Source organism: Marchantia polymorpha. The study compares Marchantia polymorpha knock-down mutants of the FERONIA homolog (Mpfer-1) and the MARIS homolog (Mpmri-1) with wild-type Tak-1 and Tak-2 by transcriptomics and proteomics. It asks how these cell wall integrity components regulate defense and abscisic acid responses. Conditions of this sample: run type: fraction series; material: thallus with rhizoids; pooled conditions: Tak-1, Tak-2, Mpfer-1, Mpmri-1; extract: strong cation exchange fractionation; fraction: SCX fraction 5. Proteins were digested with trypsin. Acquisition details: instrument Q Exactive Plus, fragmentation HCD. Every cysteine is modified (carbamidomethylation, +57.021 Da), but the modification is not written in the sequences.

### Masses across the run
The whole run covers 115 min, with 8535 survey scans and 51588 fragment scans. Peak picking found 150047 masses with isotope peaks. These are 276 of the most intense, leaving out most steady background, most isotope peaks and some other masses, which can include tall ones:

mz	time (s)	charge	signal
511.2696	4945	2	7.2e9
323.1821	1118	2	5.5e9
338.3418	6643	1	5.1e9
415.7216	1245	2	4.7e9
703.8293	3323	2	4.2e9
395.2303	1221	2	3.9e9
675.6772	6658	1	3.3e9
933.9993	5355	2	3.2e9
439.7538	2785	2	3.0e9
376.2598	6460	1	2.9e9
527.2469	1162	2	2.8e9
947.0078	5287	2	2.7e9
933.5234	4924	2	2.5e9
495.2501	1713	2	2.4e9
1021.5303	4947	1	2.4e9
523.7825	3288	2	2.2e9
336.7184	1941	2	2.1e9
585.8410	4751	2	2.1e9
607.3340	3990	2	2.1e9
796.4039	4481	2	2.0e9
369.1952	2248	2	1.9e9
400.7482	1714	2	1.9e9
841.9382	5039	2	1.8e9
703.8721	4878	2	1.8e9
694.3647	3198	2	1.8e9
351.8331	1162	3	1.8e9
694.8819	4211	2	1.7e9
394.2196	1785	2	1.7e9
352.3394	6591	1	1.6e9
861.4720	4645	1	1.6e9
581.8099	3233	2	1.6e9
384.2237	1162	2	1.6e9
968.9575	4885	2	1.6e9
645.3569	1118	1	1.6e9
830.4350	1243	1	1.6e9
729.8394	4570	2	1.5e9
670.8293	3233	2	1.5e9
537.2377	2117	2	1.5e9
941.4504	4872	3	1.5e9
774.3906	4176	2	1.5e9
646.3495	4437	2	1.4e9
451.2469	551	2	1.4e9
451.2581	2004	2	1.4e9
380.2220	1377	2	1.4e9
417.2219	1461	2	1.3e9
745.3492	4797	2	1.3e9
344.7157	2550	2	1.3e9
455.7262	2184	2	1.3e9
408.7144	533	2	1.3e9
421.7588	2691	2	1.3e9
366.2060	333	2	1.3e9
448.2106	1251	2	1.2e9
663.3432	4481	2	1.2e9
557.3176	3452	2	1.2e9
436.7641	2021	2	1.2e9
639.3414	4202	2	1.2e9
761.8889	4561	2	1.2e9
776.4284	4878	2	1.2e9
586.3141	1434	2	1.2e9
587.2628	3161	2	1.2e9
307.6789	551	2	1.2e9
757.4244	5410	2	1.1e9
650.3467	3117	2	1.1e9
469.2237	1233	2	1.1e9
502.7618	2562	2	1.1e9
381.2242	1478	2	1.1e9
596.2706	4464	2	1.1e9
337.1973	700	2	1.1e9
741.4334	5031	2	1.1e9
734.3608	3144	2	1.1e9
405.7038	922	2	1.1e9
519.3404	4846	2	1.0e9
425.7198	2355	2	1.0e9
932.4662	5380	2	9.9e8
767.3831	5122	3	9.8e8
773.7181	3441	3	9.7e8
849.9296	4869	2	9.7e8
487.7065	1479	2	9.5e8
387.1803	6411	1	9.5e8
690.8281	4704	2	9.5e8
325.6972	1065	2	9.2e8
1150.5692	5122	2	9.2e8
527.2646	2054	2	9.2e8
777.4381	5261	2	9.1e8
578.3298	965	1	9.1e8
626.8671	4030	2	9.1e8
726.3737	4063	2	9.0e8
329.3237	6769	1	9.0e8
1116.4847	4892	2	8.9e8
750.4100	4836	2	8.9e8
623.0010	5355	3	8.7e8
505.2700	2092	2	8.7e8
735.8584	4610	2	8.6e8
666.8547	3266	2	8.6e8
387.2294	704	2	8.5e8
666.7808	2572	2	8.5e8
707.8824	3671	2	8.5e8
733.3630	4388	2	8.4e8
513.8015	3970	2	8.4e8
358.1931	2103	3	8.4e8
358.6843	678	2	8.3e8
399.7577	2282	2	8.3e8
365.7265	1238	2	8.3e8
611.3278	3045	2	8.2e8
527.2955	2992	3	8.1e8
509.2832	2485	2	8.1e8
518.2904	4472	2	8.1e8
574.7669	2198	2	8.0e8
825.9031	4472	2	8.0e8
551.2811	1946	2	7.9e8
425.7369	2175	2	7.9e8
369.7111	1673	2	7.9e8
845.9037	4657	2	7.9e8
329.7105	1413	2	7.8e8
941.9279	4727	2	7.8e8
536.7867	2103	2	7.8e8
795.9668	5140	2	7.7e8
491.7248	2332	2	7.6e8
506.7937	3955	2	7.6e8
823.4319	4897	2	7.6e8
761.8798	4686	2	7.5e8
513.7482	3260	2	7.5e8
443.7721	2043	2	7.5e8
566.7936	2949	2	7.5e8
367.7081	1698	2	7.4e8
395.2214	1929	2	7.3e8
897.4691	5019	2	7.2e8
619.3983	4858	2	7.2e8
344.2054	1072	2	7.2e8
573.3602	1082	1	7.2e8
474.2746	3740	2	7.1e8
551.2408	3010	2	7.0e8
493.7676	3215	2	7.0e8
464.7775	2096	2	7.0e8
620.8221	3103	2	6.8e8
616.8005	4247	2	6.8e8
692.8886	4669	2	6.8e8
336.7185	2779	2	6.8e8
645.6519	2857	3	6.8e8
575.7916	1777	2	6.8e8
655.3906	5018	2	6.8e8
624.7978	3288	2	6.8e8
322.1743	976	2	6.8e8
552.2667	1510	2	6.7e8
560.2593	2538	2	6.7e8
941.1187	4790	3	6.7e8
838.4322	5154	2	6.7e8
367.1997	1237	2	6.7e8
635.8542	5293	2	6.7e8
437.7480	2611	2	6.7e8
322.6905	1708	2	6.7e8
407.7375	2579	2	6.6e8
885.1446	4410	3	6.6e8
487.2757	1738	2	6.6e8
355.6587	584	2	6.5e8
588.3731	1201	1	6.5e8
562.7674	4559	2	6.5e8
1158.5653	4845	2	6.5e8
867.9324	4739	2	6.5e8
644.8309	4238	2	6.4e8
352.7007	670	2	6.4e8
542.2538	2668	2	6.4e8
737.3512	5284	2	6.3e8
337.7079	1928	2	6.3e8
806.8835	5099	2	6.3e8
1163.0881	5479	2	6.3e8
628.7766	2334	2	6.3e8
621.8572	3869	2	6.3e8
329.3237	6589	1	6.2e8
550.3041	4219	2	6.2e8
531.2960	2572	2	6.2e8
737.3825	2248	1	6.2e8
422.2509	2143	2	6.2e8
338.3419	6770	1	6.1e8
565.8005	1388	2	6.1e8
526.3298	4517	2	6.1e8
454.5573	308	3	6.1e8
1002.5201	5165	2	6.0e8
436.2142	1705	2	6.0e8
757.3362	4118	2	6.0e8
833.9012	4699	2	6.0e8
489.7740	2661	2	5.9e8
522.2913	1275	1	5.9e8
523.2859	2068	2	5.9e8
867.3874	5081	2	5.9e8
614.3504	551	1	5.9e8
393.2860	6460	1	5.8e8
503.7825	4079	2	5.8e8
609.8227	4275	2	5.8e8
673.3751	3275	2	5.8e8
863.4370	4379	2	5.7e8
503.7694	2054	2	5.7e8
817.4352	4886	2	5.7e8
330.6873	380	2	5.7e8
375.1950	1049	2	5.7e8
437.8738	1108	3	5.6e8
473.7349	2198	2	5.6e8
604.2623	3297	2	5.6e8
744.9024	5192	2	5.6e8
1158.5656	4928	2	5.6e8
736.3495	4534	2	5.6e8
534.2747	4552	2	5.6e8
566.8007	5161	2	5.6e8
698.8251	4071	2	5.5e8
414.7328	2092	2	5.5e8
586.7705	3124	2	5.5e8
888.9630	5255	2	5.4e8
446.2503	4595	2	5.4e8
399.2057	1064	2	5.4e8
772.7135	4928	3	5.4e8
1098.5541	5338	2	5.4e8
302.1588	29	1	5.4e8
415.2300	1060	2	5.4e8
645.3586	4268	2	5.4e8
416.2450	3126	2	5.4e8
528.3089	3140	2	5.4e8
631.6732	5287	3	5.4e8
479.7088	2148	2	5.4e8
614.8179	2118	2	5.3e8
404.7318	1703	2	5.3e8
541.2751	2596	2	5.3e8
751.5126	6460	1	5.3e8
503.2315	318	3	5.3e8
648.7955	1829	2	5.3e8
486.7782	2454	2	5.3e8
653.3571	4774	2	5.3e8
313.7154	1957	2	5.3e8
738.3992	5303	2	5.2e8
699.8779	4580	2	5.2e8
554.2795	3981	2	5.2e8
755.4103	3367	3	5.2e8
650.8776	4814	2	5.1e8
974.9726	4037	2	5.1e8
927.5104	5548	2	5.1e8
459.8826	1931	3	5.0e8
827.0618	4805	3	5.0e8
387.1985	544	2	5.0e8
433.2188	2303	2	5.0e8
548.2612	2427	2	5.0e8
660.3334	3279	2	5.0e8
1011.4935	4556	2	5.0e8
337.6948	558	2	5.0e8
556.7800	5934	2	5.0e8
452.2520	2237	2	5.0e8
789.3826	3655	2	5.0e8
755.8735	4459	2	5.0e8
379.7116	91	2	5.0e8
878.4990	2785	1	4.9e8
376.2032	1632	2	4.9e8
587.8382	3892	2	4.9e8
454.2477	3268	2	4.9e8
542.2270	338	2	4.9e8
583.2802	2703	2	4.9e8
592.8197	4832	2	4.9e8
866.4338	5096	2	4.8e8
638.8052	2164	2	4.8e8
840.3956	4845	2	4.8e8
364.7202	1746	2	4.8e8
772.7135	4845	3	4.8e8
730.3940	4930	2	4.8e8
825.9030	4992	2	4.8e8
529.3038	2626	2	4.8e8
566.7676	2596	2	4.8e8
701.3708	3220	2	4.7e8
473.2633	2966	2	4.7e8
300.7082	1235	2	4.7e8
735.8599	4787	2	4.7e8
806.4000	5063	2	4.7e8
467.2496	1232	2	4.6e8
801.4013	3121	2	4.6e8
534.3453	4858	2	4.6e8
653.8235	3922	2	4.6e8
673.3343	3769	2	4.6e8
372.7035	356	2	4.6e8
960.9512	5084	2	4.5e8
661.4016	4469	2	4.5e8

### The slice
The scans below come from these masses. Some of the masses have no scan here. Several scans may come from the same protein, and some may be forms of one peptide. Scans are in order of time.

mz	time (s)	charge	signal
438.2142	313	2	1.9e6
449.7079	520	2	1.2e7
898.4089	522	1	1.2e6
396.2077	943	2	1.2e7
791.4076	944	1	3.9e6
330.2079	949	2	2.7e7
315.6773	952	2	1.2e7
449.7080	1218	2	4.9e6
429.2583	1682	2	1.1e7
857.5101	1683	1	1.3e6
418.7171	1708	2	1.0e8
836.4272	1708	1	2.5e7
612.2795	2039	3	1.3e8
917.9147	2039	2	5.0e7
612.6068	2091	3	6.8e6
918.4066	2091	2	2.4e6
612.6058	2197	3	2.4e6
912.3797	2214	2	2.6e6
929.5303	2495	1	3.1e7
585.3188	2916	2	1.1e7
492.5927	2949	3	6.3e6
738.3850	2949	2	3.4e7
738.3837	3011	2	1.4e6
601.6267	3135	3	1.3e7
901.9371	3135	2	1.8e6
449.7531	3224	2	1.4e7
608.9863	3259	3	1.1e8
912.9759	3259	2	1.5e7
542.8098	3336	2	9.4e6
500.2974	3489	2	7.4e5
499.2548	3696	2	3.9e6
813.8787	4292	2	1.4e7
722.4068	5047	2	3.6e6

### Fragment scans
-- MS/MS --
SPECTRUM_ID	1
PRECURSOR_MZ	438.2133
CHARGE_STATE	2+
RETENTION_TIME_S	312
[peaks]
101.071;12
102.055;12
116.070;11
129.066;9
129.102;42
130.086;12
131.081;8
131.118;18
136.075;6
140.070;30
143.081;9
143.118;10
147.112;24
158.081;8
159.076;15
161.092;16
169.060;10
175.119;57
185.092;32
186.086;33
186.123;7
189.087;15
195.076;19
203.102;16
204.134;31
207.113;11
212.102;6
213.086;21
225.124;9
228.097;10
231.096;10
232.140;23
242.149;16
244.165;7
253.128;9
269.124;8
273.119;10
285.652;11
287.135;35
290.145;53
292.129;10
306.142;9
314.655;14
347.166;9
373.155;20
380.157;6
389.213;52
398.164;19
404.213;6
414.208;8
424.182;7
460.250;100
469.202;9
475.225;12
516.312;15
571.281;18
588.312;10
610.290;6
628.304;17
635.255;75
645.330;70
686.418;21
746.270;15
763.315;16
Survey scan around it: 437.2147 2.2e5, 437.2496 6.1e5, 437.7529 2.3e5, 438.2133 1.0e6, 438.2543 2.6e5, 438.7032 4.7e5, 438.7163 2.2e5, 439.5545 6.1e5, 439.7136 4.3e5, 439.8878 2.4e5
Peptide matches: {"ETGQAVDR": 0.99}
Source protein: Uncharacterized protein (AXG93_1052s1320, A0A176VU33)
Fragment assignments: 101.07: imm(Q), 102.06: a1, 131.08: int. TG-CO, 159.08: int. TG, 175.12: y1, 186.09: int. GQ, 203.10: a2, 213.09: b2-H2O, 231.10: b2, 269.12: int. TGQ-H2O, 273.12: y2-NH3, 285.65: y5-H2O++, 287.14: int. TGQ, 290.15: y2, 314.66: y6-NH3++, 389.21: y3, 398.16: b4-H2O, 460.25: y4, 469.20: b5-H2O, 571.28: y5-NH3, 588.31: y5, 628.30: y6-NH3, 645.33: y6

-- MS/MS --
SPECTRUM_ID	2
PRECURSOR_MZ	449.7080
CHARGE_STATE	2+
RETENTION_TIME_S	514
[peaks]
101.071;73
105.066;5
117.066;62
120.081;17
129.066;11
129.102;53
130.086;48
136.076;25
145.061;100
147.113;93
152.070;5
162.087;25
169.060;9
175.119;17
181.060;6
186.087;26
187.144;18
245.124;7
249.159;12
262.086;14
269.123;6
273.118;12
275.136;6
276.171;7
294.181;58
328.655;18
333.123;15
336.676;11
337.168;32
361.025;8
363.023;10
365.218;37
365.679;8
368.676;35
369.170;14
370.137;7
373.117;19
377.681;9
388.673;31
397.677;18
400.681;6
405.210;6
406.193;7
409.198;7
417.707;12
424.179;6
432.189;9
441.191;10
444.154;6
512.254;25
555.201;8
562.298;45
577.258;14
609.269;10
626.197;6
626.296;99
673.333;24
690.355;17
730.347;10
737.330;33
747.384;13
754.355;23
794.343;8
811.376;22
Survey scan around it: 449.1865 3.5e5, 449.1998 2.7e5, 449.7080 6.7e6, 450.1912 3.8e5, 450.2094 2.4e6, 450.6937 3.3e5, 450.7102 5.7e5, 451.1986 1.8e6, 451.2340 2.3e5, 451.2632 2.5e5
Peptide matches: {"SGQNM(ox)AFK": 0.99}
Source protein: Small ribosomal subunit protein uS7c (rps7, P06360)
Fragment assignments: 101.07: imm(Q), 117.07: a2, 120.08: imm(F), 129.10: y1-H2O, 130.09: y1-NH3, 145.06: b2, 147.11: y1, 186.09: int. GQ, 245.12: a3, 262.09: int. NM(ox), 273.12: b3, 276.17: y2-H2O, 294.18: y2, 333.12: int. NM(ox)A, 365.22: y3, 369.17: y6-NH3++, 370.14: b4-NH3, 377.68: y6++, 397.68: y7-NH3++, 406.19: y7++, 417.71: prec-CH4SO++, 441.19: prec-NH3++, 512.25: y4, 562.30: y5-CH4SO, 609.27: y5-NH3, 626.30: y5, 690.36: y6-CH4SO, 737.33: y6-NH3, 754.36: y6, 794.34: y7-NH3, 811.38: y7

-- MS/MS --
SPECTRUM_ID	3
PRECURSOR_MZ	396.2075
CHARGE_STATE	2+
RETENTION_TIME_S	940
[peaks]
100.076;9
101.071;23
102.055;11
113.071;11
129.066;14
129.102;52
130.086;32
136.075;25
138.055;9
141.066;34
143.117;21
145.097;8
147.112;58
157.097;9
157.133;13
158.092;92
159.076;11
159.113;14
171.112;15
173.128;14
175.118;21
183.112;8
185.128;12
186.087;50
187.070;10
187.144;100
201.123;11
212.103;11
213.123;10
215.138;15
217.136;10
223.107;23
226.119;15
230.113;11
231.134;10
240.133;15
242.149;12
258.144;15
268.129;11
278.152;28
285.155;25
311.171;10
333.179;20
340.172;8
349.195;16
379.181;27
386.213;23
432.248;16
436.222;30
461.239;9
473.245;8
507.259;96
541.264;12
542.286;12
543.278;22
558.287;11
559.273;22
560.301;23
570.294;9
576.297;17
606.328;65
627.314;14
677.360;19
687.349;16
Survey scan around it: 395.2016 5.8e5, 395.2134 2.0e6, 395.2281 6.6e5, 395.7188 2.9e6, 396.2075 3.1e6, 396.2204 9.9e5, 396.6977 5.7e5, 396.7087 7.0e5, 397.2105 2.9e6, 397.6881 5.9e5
Peptide matches: {"NAVASAMK": 0.99}
Source protein: serine--tRNA ligase (AXG93_4620s1380, A0A176VWY7)
Fragment assignments: 129.10: y1-H2O, 130.09: y1-NH3, 147.11: y1, 158.09: a2, 186.09: b2, 212.10: int. ASA-H2O, 230.11: int. ASA, 240.13: int. VAS-H2O, 242.15: int. AVA, 258.14: int. VAS, 268.13: b3-NH3, 278.15: y2, 285.16: b3, 436.22: y4, 507.26: y5, 606.33: y6, 677.36: y7

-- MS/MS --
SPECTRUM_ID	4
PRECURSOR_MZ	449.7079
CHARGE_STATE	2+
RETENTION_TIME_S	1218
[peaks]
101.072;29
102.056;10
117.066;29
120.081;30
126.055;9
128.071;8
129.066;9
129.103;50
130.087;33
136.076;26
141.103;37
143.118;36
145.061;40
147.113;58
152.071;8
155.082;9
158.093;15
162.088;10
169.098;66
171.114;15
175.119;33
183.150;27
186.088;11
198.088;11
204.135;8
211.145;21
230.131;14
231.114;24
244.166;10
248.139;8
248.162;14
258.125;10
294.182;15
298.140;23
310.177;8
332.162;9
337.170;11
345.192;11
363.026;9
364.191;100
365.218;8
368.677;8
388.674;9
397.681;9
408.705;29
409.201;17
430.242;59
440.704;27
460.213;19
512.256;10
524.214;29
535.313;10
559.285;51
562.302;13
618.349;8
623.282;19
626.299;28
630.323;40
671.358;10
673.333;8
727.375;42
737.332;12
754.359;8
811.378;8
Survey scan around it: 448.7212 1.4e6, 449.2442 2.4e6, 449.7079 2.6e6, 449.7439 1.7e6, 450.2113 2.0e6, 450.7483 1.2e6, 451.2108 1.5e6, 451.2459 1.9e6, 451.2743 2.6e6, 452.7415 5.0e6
The same precursor as scan 2, but 12 min later. Recurring here: scan 2's b2, y1, y2, y3, y4, y5, y6 and y7.
Peptide matches: {"SGQNM(ox)AFK": 0.99}
Source protein: Small ribosomal subunit protein uS7c (rps7, P06360)
Fragment assignments: 101.07: imm(Q), 117.07: a2, 120.08: imm(F), 129.10: y1-H2O, 130.09: y1-NH3, 145.06: b2, 147.11: y1, 294.18: y2, 365.22: y3, 397.68: y7-NH3++, 440.70: prec-H2O++, 512.26: y4, 562.30: y5-CH4SO, 626.30: y5, 737.33: y6-NH3, 754.36: y6, 811.38: y7

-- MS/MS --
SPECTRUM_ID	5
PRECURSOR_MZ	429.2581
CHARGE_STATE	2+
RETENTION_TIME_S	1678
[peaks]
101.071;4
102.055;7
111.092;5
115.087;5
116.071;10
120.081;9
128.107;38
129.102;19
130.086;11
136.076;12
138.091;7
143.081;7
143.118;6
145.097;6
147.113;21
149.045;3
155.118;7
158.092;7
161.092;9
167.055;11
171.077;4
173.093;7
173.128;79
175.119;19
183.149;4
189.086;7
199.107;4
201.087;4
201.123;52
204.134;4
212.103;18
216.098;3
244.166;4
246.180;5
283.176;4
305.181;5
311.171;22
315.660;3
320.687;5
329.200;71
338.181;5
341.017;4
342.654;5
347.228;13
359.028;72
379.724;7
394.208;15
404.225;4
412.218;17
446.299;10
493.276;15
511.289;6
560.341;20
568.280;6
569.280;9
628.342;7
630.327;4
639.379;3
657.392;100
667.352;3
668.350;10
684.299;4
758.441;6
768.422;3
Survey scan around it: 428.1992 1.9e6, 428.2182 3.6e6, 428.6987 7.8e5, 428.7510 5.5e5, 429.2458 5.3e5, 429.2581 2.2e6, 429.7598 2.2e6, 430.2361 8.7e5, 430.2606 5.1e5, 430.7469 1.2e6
Peptide matches: {"VTPNVTVK": 0.99}
Source protein: Small ribosomal subunit protein uS7c (rps7, P06360)
Fragment assignments: 129.10: y1-H2O, 130.09: y1-NH3, 147.11: y1, 173.13: a2, 199.11: int. TP, 201.12: b2, 212.10: int. PN, 246.18: y2, 311.17: int. PNV, 320.69: y6-NH3++, 329.20: y6++, 347.23: y3, 379.72: y7++, 394.21: b4-H2O, 412.22: b4, 446.30: y4, 493.28: b5-H2O, 511.29: b5, 560.34: y5, 639.38: y6-H2O, 657.39: y6, 758.44: y7

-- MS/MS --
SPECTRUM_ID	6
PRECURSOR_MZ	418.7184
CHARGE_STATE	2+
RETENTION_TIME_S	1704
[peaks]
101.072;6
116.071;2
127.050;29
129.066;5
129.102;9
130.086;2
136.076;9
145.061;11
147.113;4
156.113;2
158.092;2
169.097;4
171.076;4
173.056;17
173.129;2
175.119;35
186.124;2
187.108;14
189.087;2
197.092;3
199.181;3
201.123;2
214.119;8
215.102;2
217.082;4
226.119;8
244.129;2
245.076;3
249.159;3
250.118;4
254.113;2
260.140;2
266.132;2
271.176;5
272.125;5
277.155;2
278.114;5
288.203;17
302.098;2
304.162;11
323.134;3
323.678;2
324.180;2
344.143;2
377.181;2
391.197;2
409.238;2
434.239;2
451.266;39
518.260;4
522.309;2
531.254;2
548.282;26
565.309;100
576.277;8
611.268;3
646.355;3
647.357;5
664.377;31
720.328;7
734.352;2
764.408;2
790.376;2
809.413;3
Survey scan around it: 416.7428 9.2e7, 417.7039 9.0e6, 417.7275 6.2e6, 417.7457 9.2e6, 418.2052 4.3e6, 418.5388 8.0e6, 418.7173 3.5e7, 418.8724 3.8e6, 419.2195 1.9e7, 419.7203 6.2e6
Peptide matches: {"GDVNYIR": 0.99}
Source protein: Uncharacterized protein (AXG93_1052s1320, A0A176VU33)
Fragment assignments: 136.08: imm(Y), 145.06: a2, 158.09: y1-NH3, 173.06: b2, 175.12: y1, 186.12: int. VN-CO, 187.11: int. DV-CO, 214.12: int. VN, 215.10: int. DV, 244.13: a3, 249.16: int. YI-CO, 250.12: int. NY-CO, 254.11: b3-H2O, 271.18: y2-NH3, 272.13: b3, 277.16: int. YI, 278.11: int. NY, 288.20: y2, 324.18: y5-NH3++, 377.18: int. VNY, 391.20: int. NYI, 434.24: y3-NH3, 451.27: y3, 548.28: y4-NH3, 565.31: y4, 647.36: y5-NH3, 664.38: y5

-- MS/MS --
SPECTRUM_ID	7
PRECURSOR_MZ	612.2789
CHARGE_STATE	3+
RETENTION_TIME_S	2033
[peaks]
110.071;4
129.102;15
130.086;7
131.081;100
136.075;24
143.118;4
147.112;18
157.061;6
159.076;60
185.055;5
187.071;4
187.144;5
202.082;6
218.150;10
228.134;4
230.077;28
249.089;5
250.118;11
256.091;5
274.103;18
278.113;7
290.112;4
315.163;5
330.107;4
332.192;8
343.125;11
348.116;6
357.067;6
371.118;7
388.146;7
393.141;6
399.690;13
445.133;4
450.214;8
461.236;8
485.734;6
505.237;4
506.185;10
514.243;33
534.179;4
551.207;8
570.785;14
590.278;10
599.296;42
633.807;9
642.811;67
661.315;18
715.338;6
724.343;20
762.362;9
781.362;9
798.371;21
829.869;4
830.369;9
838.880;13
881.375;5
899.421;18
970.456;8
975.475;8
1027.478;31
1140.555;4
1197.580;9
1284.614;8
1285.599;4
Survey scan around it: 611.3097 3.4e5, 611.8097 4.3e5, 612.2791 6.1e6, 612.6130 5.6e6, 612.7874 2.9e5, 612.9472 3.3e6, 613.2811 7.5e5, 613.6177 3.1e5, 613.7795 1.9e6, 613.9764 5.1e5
Peptide matches: {"SADNYSGLGATHAEENAK": 0.99}
Source protein: Uncharacterized protein (AXG93_1052s1320, A0A176VU33)
Fragment assignments: 110.07: imm(H), 129.10: y1-H2O, 130.09: y1-NH3, 131.08: a2, 136.08: imm(Y), 147.11: y1, 159.08: b2, 187.07: int. AD, 202.08: int. DN-CO, 218.15: y2, 228.13: int. GLG, 230.08: int. DN, 250.12: int. NY-CO, 256.09: b3-H2O, 274.10: b3, 278.11: int. NY, 315.16: y3-NH3, 332.19: y3, 371.12: b4-NH3, 388.15: b4, 393.14: int. DNY, 399.69: y7++, 450.21: y8++, 461.24: y4, 485.73: y9++, 505.24: y10-H2O++, 514.24: y10++, 534.18: b5-NH3, 551.21: b5, 570.79: y11++, 590.28: y5, 599.30: y12++, 633.81: y13-H2O++, 642.81: y13++, 661.32: y6, 715.34: y14-H2O++, 724.34: y14++, 781.36: y15++, 798.37: y7, 829.87: y16-H2O++, 830.37: y16-NH3++, 838.88: y16++, 899.42: y8, 970.46: y9, 1027.48: y10, 1140.56: y11, 1197.58: y12, 1284.61: y13

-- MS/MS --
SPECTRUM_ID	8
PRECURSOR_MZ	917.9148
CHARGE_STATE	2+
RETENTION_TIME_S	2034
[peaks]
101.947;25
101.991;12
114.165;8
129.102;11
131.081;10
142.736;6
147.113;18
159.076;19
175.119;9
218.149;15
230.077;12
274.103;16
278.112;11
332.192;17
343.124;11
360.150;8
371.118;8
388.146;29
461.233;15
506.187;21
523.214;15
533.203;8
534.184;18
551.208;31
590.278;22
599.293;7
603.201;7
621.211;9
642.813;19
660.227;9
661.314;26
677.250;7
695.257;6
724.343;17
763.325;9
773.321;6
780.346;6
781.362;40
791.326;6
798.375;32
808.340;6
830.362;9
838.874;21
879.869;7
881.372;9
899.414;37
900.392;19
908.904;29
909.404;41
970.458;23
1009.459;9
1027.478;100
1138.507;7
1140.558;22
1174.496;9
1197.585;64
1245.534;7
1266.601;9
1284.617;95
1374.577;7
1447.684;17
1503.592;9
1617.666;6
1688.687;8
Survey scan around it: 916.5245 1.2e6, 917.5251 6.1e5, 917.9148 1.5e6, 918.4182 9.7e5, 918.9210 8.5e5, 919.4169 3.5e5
Same neutral mass as scan 7, at another charge and at about the same time. Recurring here: scan 7's y11, y12, y12++, y13, y13++, y14++, y15++ and y16++.
Peptide matches: {"SADNYSGLGATHAEENAK": 0.99}
Source protein: Uncharacterized protein (AXG93_1052s1320, A0A176VU33)
Fragment assignments: 129.10: y1-H2O, 131.08: a2, 147.11: y1, 159.08: b2, 218.15: y2, 230.08: int. DN, 274.10: b3, 278.11: int. NY, 332.19: y3, 360.15: a4, 371.12: b4-NH3, 388.15: b4, 461.23: y4, 523.21: a5, 533.20: b5-H2O, 534.18: b5-NH3, 551.21: b5, 590.28: y5, 599.29: y12++, 621.21: b6-NH3, 642.81: y13++, 661.31: y6, 677.25: b7-H2O, 695.26: b7, 724.34: y14++, 780.35: a8, 781.36: y15++, 791.33: b8-NH3, 798.38: y7, 808.34: b8, 830.36: y16-NH3++, 838.87: y16++, 899.41: y8, 908.90: prec-H2O++, 909.40: prec-NH3++, 970.46: y9, 1009.46: y10-H2O, 1027.48: y10, 1140.56: y11, 1174.50: b12, 1197.59: y12, 1245.53: b13, 1266.60: y13-H2O, 1284.62: y13, 1374.58: b14, 1447.68: y14, 1617.67: b16, 1688.69: b17

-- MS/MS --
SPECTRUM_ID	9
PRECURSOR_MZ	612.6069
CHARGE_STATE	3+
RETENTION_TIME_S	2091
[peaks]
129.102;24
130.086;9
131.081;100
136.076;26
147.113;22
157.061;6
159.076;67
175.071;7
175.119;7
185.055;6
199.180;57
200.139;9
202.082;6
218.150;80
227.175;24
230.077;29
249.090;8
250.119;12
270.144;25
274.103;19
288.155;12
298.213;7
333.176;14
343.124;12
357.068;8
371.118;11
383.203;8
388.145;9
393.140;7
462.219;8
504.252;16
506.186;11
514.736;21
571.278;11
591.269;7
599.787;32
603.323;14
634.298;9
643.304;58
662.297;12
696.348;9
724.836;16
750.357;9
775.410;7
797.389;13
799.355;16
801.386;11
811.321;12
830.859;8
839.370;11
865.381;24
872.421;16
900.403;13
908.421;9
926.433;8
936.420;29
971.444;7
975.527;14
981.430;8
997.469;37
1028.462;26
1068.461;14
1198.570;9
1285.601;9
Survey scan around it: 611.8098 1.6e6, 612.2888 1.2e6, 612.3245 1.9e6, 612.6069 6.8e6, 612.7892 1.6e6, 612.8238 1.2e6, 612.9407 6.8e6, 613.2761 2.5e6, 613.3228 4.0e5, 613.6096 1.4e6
Compared with scan 8, this peptide measures about 0.98 Da heavier. Shared peaks include that scan's b2, b3, b4, y1 and y2. Moved by the same mass: that scan's y3 to 333.18, y4 to 462.22, y6 to 662.30, y7 to 799.36, y8 to 900.40.
Peptide matches: {"SADNYSGLGATHAEEN(deam)AK": 0.99}
Source protein: Uncharacterized protein (AXG93_1052s1320, A0A176VU33)
Fragment assignments: 129.10: y1-H2O, 130.09: y1-NH3, 131.08: a2, 136.08: imm(Y), 147.11: y1, 159.08: b2, 200.14: y2-H2O, 202.08: int. DN-CO, 218.15: y2, 230.08: int. DN, 274.10: b3, 333.18: y3, 371.12: b4-NH3, 388.15: b4, 393.14: int. DNY, 462.22: y4, 514.74: y10++, 571.28: y11++, 599.79: y12++, 634.30: y13-H2O++, 643.30: y13++, 662.30: y6, 724.84: y14++, 799.36: y7, 830.86: y16-NH3++, 839.37: y16++, 900.40: y8, 971.44: y9, 1028.46: y10, 1198.57: y12, 1285.60: y13

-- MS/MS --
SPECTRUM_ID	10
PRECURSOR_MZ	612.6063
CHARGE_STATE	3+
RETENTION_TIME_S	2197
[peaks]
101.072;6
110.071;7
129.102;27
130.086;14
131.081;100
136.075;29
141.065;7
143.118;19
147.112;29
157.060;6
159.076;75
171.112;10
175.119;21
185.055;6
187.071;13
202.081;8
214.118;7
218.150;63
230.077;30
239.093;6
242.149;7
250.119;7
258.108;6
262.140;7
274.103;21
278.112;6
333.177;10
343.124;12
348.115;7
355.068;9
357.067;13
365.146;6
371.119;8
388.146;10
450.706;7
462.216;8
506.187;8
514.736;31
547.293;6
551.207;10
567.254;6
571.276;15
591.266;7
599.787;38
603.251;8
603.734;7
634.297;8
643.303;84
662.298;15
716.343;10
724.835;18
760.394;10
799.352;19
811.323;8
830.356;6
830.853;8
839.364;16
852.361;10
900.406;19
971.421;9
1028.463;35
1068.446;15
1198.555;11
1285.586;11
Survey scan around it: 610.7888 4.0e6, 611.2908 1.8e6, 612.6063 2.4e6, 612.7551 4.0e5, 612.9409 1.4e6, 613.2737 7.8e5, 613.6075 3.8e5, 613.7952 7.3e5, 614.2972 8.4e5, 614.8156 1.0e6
Same precursor as scan 9, but 2 min later. The peaks in common include scan 9's y8, y10, y10++, y11++, y12++, y13++, y14++ and y16++.
Peptide matches: {"SADNYSGLGATHAEEN(deam)AK": 0.99}
Source protein: Uncharacterized protein (AXG93_1052s1320, A0A176VU33)
Fragment assignments: 110.07: imm(H), 129.10: y1-H2O, 130.09: y1-NH3, 131.08: a2, 136.08: imm(Y), 141.07: b2-H2O, 143.12: int. GL-CO, 147.11: y1, 159.08: b2, 171.11: int. GL, 187.07: int. AD, 202.08: int. DN-CO, 218.15: y2, 230.08: int. DN, 242.15: int. LGA, 250.12: int. NY-CO, 274.10: b3, 278.11: int. NY, 333.18: y3, 365.15: int. NYS, 371.12: b4-NH3, 388.15: b4, 450.71: y8++, 462.22: y4, 514.74: y10++, 551.21: b5, 571.28: y11++, 591.27: y5, 599.79: y12++, 634.30: y13-H2O++, 643.30: y13++, 662.30: y6, 724.84: y14++, 799.35: y7, 830.85: y16-NH3++, 839.36: y16++, 900.41: y8, 1028.46: y10

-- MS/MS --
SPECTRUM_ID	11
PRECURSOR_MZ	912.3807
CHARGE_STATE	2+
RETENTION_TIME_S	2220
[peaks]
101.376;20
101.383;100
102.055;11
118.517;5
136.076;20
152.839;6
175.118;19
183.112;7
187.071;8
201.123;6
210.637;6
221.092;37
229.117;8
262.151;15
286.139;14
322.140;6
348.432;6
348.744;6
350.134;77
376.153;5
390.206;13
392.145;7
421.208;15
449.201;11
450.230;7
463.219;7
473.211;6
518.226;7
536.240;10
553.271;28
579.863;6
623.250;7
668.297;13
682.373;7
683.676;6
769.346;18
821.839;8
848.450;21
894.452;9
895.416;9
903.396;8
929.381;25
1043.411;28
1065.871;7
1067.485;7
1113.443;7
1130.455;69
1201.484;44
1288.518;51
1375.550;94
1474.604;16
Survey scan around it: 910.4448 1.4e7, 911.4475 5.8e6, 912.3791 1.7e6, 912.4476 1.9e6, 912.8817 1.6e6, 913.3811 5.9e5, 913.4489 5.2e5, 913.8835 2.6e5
Peptide matches: {"YGEVSSASNCTDYQSR": 0.99}
Source protein: serine--tRNA ligase (AXG93_4620s1380, A0A176VWY7)
Fragment assignments: 102.06: imm(E), 136.08: imm(Y), 175.12: y1, 187.07: int. GE, 201.12: int. EV-CO, 221.09: b2, 229.12: int. EV, 262.15: y2, 286.14: int. GEV, 322.14: a3, 350.13: b3, 390.21: y3, 421.21: a4, 449.20: b4, 518.23: b5-H2O, 536.24: b5, 553.27: y4, 668.30: y5, 769.35: y6, 821.84: y15-H2O++, 929.38: y7, 1043.41: y8, 1130.46: y9, 1201.48: y10, 1288.52: y11, 1375.55: y12, 1474.60: y13

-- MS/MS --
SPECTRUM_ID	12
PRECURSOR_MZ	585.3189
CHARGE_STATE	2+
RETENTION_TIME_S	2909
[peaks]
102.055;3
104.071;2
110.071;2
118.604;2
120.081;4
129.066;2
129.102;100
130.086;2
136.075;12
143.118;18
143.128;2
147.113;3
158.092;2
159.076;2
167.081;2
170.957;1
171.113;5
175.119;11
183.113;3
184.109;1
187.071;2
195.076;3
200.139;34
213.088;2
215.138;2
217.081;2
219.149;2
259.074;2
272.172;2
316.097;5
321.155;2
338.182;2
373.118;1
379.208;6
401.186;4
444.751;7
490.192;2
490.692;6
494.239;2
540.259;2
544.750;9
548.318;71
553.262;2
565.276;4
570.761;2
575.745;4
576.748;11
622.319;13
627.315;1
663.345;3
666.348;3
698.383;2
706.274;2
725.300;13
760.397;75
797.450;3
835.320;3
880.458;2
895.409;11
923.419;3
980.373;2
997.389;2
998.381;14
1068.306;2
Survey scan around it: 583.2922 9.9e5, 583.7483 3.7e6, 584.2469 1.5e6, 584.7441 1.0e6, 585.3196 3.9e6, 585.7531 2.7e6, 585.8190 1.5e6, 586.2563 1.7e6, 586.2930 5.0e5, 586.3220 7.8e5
Peptide matches: {"(pyro)-QVAKPDPIYR": 0.99}
Source protein: Small ribosomal subunit protein uS7c (rps7, P06360)
Fragment assignments: 136.08: imm(Y), 158.09: y1-NH3, 175.12: y1, 183.11: a2, 321.16: y2-NH3, 338.18: y2, 444.75: y7++, 548.32: y4, 622.32: b6, 663.35: y5, 760.40: y6
Further peaks fit a co-eluting peptide: QM(ox)GICADFGR/2 at m/z 585.75, with 379.21: y3, 565.28: y5, 725.30: y6, 895.41: y8

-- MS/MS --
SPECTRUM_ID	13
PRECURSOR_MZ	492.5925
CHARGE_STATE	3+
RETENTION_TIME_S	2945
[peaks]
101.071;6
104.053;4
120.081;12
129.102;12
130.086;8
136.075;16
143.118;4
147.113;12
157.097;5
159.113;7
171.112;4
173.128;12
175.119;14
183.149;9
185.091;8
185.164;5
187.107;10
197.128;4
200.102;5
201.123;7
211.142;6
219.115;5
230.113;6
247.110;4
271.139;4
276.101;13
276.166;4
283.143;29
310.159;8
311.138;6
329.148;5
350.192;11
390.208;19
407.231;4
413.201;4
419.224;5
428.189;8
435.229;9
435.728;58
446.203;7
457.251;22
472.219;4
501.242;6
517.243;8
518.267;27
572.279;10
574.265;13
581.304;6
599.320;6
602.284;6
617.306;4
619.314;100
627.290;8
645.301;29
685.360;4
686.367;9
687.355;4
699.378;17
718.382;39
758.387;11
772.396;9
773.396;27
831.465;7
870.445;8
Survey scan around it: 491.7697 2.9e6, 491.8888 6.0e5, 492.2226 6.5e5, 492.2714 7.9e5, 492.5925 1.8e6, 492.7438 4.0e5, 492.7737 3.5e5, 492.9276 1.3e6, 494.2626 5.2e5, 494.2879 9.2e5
Peptide matches: {"GAM(ox)VAAGALVTQNTR": 0.99}
Source protein: Uncharacterized protein (AXG93_1052s1320, A0A176VU33)
Fragment assignments: 101.07: a2, 104.05: imm(M), 143.12: int. VA-CO, 171.11: int. VA, 173.13: int. VT-CO, 175.12: y1, 200.10: int. AAG, 201.12: int. VT, 219.12: int. M(ox)V-CO, 230.11: int. TQ, 247.11: int. M(ox)V, 271.14: int. AAGA, 276.10: b3, 276.17: y2, 310.16: y5++, 390.21: y3, 407.23: y7-H2O++, 446.20: b5, 501.24: y4-NH3, 517.24: b6, 518.27: y4, 574.27: b7, 581.30: b8-CH4SO, 602.28: y5-NH3, 617.31: a8, 619.31: y5, 627.29: b8-H2O, 645.30: b8, 718.38: y6, 758.39: b9, 831.47: y7
Further peaks fit a co-eluting peptide: LPSIDPNAR/2 at m/z 491.77, with 211.14: b2, 457.25: y4, 572.28: y5, 685.36: y6, 772.40: y7

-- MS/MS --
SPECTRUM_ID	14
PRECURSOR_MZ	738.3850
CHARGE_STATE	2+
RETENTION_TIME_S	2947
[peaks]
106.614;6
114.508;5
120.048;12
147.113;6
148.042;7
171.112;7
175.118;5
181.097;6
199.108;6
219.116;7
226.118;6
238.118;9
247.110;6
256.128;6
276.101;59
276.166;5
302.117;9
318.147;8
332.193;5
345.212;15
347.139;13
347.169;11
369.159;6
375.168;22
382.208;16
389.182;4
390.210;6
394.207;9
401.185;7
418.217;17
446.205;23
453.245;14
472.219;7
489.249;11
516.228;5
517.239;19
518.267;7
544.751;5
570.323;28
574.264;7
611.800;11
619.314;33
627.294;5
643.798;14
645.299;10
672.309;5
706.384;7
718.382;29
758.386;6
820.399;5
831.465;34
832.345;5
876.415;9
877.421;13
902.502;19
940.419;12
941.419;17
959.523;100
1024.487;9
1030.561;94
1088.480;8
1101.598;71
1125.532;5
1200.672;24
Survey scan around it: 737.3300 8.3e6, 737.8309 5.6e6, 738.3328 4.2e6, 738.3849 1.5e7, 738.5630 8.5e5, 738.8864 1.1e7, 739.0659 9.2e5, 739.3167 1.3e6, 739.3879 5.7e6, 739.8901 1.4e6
Same neutral mass as scan 13, at another charge and at about the same time. Recurring here: that scan's b9, y1, y2, y3, y4, y5, y6 and y7.
Peptide matches: {"GAM(ox)VAAGALVTQNTR": 0.99}
Source protein: Uncharacterized protein (AXG93_1052s1320, A0A176VU33)
Fragment assignments: 171.11: int. VA, 175.12: y1, 219.12: int. M(ox)V-CO, 247.11: int. M(ox)V, 276.10: b3, 276.17: y2, 318.15: int. AM(ox)V, 375.17: b4, 382.21: b5-CH4SO, 389.18: int. AM(ox)VA, 390.21: y3, 446.21: b5, 453.25: b6-CH4SO, 489.25: a6, 517.24: b6, 518.27: y4, 574.26: b7, 619.31: y5, 627.29: b8-H2O, 645.30: b8, 706.38: prec-CH4SO++, 718.38: y6, 758.39: b9, 831.47: y7, 902.50: y8, 959.52: y9, 1030.56: y10, 1101.60: y11, 1200.67: y12

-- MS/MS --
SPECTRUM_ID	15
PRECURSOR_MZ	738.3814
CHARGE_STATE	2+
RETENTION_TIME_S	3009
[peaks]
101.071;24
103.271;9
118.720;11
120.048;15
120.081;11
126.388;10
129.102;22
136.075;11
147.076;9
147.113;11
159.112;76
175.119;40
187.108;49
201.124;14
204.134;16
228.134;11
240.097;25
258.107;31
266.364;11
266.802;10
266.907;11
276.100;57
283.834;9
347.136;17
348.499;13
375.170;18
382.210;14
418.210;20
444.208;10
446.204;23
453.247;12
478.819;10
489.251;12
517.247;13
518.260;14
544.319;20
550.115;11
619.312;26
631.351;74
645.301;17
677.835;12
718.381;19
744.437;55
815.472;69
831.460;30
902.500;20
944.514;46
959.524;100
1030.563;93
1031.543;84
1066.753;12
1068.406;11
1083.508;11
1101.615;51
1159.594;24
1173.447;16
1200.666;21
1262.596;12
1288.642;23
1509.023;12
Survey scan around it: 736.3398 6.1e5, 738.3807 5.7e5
The same precursor as scan 14. Recurring here: that scan's y4, y5, y6, y7, y8, y9, y10 and y12.
Peptide matches: {"GAM(ox)VAAGALVTQNTR": 0.90}
Source protein: Uncharacterized protein (AXG93_1052s1320, A0A176VU33)
Fragment assignments: 101.07: a2, 175.12: y1, 276.10: b3, 375.17: b4, 382.21: b5-CH4SO, 418.21: a5, 446.20: b5, 453.25: b6-CH4SO, 517.25: b6, 518.26: y4, 619.31: y5, 645.30: b8, 718.38: y6, 831.46: y7, 902.50: y8, 959.52: y9, 1030.56: y10, 1200.67: y12

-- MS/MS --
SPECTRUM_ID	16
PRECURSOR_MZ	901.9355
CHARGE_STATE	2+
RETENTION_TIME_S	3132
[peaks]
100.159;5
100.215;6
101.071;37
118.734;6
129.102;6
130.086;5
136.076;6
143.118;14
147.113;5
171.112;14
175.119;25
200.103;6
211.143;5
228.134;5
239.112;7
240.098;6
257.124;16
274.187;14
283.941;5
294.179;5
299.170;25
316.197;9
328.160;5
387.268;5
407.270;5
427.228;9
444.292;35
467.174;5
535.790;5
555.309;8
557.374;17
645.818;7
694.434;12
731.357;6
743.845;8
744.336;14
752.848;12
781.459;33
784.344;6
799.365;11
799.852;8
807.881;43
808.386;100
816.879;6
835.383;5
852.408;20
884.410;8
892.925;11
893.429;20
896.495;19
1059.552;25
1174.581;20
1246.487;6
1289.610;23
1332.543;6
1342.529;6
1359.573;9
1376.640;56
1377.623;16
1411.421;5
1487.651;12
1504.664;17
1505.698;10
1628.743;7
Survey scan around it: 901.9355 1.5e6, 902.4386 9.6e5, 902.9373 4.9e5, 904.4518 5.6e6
Peptide matches: {"VAQQSDDYDSHLGIVR": 0.99}
Source protein: Uncharacterized protein (AXG93_1052s1320, A0A176VU33)
Fragment assignments: 101.07: imm(Q), 136.08: imm(Y), 143.12: a2, 171.11: b2, 175.12: y1, 200.10: int. AQ, 257.12: int. QQ, 274.19: y2, 299.17: b3, 328.16: int. AQQ, 387.27: y3, 427.23: b4, 444.29: y4, 557.37: y5, 694.43: y6, 743.85: y13-H2O++, 744.34: y13-NH3++, 752.85: y13++, 781.46: y7, 807.88: y14-H2O++, 816.88: y14++, 852.41: y15++, 892.93: prec-H2O++, 893.43: prec-NH3++, 896.50: y8, 1059.55: y9, 1174.58: y10, 1246.49: b11, 1289.61: y11, 1342.53: b12-NH3, 1359.57: b12, 1376.64: y12, 1487.65: y13-NH3, 1628.74: b15

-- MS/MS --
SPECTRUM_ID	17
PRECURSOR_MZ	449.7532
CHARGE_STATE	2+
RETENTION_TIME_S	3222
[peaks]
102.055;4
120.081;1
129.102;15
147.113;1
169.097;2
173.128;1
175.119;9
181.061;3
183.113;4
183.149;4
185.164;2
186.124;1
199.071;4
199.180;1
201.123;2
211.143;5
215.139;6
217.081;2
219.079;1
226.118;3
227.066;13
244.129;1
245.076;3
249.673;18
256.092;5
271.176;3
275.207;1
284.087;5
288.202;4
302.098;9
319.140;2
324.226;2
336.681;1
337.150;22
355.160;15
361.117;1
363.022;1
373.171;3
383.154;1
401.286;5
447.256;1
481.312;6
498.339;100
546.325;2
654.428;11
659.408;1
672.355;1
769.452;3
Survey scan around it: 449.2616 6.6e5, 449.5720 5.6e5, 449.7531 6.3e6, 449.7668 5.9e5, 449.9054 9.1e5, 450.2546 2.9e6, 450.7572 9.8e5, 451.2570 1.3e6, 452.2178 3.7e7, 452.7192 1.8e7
Peptide matches: {"EDGVPLIR": 0.99}
Source protein: phosphoribosylglycinamide formyltransferase 1 (Mp_5g18320, A0AAF6BJP6)
Fragment assignments: 102.06: a1, 175.12: y1, 183.15: int. PL-CO, 211.14: int. PL, 217.08: a2, 227.07: b2-H2O, 245.08: b2, 249.67: y4++, 271.18: y2-NH3, 284.09: b3-H2O, 288.20: y2, 302.10: b3, 324.23: int. PLI, 383.15: b4-H2O, 401.29: y3, 481.31: y4-NH3, 498.34: y4, 654.43: y6, 769.45: y7

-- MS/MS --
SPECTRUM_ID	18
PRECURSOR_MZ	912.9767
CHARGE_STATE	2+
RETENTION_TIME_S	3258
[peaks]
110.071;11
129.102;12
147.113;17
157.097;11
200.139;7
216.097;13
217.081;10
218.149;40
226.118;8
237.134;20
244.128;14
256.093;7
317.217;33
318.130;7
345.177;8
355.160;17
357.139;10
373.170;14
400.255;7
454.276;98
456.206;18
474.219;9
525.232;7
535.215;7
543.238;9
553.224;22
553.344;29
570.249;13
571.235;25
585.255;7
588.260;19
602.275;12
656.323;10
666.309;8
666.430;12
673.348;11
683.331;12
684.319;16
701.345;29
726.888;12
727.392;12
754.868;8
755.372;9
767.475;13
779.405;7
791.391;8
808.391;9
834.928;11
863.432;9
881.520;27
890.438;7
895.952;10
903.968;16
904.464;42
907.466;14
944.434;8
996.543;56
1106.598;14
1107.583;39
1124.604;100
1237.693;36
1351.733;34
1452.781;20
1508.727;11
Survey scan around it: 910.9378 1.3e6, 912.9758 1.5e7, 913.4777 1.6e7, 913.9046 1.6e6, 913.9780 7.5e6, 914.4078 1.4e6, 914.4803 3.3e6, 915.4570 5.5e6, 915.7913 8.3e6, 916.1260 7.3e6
Peptide matches: {"VGSETNIQDNTLVHVAK": 0.99}
Source protein: Uncharacterized protein (AXG93_1052s1320, A0A176VU33)
Fragment assignments: 110.07: imm(H), 129.10: a2, 147.11: y1, 157.10: b2, 200.14: y2-H2O, 216.10: int. TN, 217.08: int. SE, 218.15: y2, 226.12: b3-H2O, 237.13: int. VH, 244.13: b3, 317.22: y3, 318.13: int. SET, 345.18: a4, 355.16: b4-H2O, 373.17: b4, 454.28: y4, 456.21: b5-H2O, 474.22: b5, 553.34: y5, 570.25: b6-H2O, 571.24: b6-NH3, 588.26: b6, 666.43: y6, 673.35: a7, 683.33: b7-H2O, 684.32: b7-NH3, 701.35: b7, 726.89: y13++, 727.39: y13++ iso1, 754.87: b14++, 755.37: b14++ iso1, 767.48: y7, 834.93: y15++, 863.43: y16++, 881.52: y8, 903.97: prec-H2O++, 904.46: prec-NH3++, 944.43: b9, 996.54: y9, 1106.60: y10-H2O, 1107.58: y10-NH3, 1124.60: y10, 1237.69: y11, 1351.73: y12, 1452.78: y13, 1508.73: b14

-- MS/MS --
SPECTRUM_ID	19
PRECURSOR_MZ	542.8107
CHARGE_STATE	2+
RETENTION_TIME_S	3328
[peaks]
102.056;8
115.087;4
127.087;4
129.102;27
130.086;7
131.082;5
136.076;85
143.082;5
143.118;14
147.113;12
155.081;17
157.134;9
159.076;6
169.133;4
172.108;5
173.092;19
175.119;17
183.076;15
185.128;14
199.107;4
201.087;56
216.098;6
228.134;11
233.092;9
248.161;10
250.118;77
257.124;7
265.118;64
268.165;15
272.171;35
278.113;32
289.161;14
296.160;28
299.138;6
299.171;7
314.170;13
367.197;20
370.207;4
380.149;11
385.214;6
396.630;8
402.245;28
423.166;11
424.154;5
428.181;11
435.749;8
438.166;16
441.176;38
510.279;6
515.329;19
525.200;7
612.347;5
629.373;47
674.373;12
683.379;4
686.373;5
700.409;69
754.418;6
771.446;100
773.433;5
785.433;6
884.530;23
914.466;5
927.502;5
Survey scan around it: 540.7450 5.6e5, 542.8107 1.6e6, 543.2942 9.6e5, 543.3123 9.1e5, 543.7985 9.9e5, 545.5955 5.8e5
Peptide matches: {"EAIAANIINR": 0.99}
Source protein: serine--tRNA ligase (AXG93_4620s1380, A0A176VWY7)
Fragment assignments: 102.06: a1, 115.09: int. AA-CO, 143.08: int. AA, 157.13: int. AI-CO, 173.09: a2, 175.12: y1, 183.08: b2-H2O, 185.13: int. AI, 201.09: b2, 228.13: int. NI, 257.12: int. AAN, 289.16: y2, 296.16: b3-H2O, 299.17: int. ANI, 314.17: b3, 367.20: b4-H2O, 370.21: int. IAAN, 402.25: y3, 515.33: y4, 612.35: y5-NH3, 629.37: y5, 700.41: y6, 754.42: y7-NH3, 771.45: y7, 884.53: y8

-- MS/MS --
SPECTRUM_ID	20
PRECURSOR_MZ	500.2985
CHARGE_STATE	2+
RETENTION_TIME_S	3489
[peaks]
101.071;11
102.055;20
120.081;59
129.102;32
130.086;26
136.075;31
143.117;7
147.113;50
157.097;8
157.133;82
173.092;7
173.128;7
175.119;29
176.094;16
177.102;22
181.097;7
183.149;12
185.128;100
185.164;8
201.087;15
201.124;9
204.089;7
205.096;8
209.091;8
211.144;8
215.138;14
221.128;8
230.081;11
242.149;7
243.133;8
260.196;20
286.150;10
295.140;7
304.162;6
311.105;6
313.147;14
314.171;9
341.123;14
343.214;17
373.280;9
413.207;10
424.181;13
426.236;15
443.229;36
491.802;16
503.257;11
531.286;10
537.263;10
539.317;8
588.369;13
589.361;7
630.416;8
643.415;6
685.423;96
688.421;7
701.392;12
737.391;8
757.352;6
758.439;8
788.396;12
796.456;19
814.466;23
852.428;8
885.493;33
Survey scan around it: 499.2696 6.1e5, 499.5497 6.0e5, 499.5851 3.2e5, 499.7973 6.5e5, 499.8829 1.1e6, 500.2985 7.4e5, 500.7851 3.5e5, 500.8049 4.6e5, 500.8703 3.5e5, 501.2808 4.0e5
Peptide matches: none found

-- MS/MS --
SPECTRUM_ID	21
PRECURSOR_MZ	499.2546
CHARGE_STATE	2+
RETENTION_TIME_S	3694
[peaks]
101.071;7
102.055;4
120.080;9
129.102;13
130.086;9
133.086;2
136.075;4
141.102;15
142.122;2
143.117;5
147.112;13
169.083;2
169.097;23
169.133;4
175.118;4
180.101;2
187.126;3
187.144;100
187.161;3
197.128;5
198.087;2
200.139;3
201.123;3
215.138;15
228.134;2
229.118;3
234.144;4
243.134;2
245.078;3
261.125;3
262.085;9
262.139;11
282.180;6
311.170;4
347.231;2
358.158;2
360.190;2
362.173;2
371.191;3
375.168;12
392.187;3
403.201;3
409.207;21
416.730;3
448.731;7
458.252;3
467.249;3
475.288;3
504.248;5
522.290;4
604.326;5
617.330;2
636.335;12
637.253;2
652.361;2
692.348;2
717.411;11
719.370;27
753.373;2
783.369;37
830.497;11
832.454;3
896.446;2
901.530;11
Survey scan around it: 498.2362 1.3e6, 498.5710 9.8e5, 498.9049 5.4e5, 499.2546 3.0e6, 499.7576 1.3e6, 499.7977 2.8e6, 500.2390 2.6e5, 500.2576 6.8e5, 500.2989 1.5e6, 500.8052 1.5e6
Peptide matches: {"TLM(ox)NIFDK": 0.99}
Source protein: Uncharacterized protein (AXG93_1052s1320, A0A176VU33)
Fragment assignments: 120.08: imm(F), 129.10: y1-H2O, 130.09: y1-NH3, 147.11: y1, 187.14: a2, 197.13: b2-H2O, 200.14: int. NI-CO, 215.14: b2, 228.13: int. NI, 261.13: int. LM(ox), 262.09: int. M(ox)N, 262.14: y2, 360.19: y6-CH4SO++, 362.17: b3, 375.17: int. LM(ox)N, 392.19: y6++, 409.21: y3, 416.73: y7-CH4SO++, 448.73: y7++, 522.29: y4, 636.34: y5, 719.37: y6-CH4SO, 783.37: y6, 832.45: y7-CH4SO, 896.45: y7

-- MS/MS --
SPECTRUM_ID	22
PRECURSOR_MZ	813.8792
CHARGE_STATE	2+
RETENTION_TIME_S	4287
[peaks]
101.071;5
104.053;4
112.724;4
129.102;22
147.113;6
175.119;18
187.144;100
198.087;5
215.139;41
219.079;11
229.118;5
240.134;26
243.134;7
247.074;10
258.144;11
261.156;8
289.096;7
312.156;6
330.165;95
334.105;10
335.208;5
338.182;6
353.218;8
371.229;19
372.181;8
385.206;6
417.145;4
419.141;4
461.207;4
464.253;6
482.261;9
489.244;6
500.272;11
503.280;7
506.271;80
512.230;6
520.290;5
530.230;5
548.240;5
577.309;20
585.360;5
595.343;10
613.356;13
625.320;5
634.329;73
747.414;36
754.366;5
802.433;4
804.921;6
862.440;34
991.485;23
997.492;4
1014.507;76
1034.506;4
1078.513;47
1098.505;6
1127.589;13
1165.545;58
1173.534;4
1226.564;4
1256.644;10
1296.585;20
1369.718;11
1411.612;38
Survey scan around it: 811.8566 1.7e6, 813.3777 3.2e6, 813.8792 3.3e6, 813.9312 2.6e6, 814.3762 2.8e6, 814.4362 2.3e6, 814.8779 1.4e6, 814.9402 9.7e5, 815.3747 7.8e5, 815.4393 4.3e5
Peptide matches: {"TLDMSSEDLGAPAYR with an M+1 precursor": 0.99}
Source protein: serine--tRNA ligase (AXG93_4620s1380, A0A176VWY7)
Fragment assignments: 104.05: imm(M), 175.12: y1, 187.14: a2, 215.14: b2, 219.08: int. MS, 229.12: int. LD, 240.13: int. APA, 247.07: int. DM, 312.16: b3-H2O, 330.17: b3, 334.11: int. DMS, 338.18: y2, 419.14: int. SSED, 461.21: b4, 489.24: y4-NH3, 506.27: y4, 530.23: b5-H2O, 548.24: b5, 577.31: y5, 634.33: y6, 747.41: y7, 862.44: y8, 991.49: y9, 1078.51: y10, 1165.55: y11, 1296.59: y12, 1411.61: y13

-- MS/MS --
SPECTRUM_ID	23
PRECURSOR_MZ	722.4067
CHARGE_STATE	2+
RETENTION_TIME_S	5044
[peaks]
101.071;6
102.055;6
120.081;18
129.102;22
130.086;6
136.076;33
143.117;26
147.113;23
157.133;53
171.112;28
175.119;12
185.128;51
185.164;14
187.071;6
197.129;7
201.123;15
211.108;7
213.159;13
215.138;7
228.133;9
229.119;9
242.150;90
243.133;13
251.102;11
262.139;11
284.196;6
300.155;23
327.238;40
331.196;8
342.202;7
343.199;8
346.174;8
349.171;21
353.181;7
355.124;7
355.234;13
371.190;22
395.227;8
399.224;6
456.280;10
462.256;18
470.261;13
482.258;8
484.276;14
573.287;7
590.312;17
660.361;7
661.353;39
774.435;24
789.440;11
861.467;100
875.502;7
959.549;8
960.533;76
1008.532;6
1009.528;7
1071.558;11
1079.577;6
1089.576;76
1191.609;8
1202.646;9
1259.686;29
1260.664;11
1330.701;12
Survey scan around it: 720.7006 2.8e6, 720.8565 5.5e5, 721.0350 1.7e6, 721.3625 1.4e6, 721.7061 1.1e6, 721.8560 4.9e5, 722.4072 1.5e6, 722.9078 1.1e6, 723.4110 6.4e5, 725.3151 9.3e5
Peptide matches: {"LAGLEVSLAQLSDK": 0.99}
Source protein: serine--tRNA ligase (AXG93_4620s1380, A0A176VWY7)
Fragment assignments: 101.07: imm(Q), 102.06: imm(E), 129.10: y1-H2O, 130.09: y1-NH3, 143.12: int. GL-CO, 147.11: y1, 157.13: a2, 171.11: int. GL, 185.13: b2, 201.12: int. SL, 211.11: int. EV-H2O, 215.14: int. LE-CO, 229.12: int. EV, 242.15: b3, 243.13: int. LE, 262.14: y2, 300.16: int. GLE, 327.24: a4, 342.20: int. LEV, 349.17: y3, 355.23: b4, 371.19: int. AGLE, 399.22: int. GLEV, 456.28: a5, 462.26: y4, 484.28: b5, 573.29: y5-NH3, 590.31: y5, 661.35: y6, 774.44: y7, 861.47: y8, 960.53: y9, 1071.56: y10-H2O, 1089.58: y10, 1259.69: y12

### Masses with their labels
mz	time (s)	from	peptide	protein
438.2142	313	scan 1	ETGQAVDR	Uncharacterized protein (A0A176VU33)
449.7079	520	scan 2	SGQNM(ox)AFK	rps7
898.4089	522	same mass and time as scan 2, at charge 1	SGQNM(ox)AFK	rps7
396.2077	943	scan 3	NAVASAMK	serine--tRNA ligase (A0A176VWY7)
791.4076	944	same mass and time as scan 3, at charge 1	NAVASAMK	serine--tRNA ligase (A0A176VWY7)
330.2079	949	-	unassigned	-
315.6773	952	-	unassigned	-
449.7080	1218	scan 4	SGQNM(ox)AFK	rps7
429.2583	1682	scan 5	VTPNVTVK	rps7
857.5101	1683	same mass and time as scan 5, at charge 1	VTPNVTVK	rps7
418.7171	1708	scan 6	GDVNYIR	Uncharacterized protein (A0A176VU33)
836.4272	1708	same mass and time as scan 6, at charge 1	GDVNYIR	Uncharacterized protein (A0A176VU33)
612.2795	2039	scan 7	SADNYSGLGATHAEENAK	Uncharacterized protein (A0A176VU33)
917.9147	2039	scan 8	SADNYSGLGATHAEENAK	Uncharacterized protein (A0A176VU33)
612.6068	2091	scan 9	SADNYSGLGATHAEEN(deam)AK	Uncharacterized protein (A0A176VU33)
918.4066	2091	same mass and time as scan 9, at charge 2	SADNYSGLGATHAEEN(deam)AK	Uncharacterized protein (A0A176VU33)
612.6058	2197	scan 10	SADNYSGLGATHAEEN(deam)AK	Uncharacterized protein (A0A176VU33)
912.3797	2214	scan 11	YGEVSSASNCTDYQSR	serine--tRNA ligase (A0A176VWY7)
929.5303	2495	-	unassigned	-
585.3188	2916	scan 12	(pyro)-QVAKPDPIYR	rps7
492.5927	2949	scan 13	GAM(ox)VAAGALVTQNTR	Uncharacterized protein (A0A176VU33)
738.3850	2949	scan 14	GAM(ox)VAAGALVTQNTR	Uncharacterized protein (A0A176VU33)
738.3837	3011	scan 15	GAM(ox)VAAGALVTQNTR	Uncharacterized protein (A0A176VU33)
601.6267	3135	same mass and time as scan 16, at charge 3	VAQQSDDYDSHLGIVR	Uncharacterized protein (A0A176VU33)
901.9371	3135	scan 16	VAQQSDDYDSHLGIVR	Uncharacterized protein (A0A176VU33)
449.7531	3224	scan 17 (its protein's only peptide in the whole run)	EDGVPLIR	phosphoribosylglycinamide formyltransferase 1 (A0AAF6BJP6) (rests on one peptide)
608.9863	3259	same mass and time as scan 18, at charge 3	VGSETNIQDNTLVHVAK	Uncharacterized protein (A0A176VU33)
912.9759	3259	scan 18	VGSETNIQDNTLVHVAK	Uncharacterized protein (A0A176VU33)
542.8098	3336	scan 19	EAIAANIINR	serine--tRNA ligase (A0A176VWY7)
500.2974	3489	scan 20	unassigned	-
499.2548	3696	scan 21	TLM(ox)NIFDK	Uncharacterized protein (A0A176VU33)
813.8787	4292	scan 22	TLDMSSEDLGAPAYR with an M+1 precursor	serine--tRNA ligase (A0A176VWY7)
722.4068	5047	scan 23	LAGLEVSLAQLSDK	serine--tRNA ligase (A0A176VWY7)

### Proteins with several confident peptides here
- Scans 1, 6, 7, 8, 9, 10, 13, 14, 15, 16, 18 and 21: 7 peptides of Uncharacterized protein (AXG93_1052s1320, A0A176VU33). These scans cover residues 17-24, 44-51, 87-110, 160-174, 203-220 and 235-250 of its 268 residues.
- Scans 2, 4, 5 and 12: 3 peptides of Small ribosomal subunit protein uS7c (rps7, P06360). These scans cover residues 10-19, 69-76 and 112-119 of its 155 residues.
- Scans 3, 11, 19, 22 and 23: 5 peptides of serine--tRNA ligase (AXG93_4620s1380, A0A176VWY7). These scans cover residues 143-152, 183-190, 212-225, 447-461 and 475-490 of its 567 residues.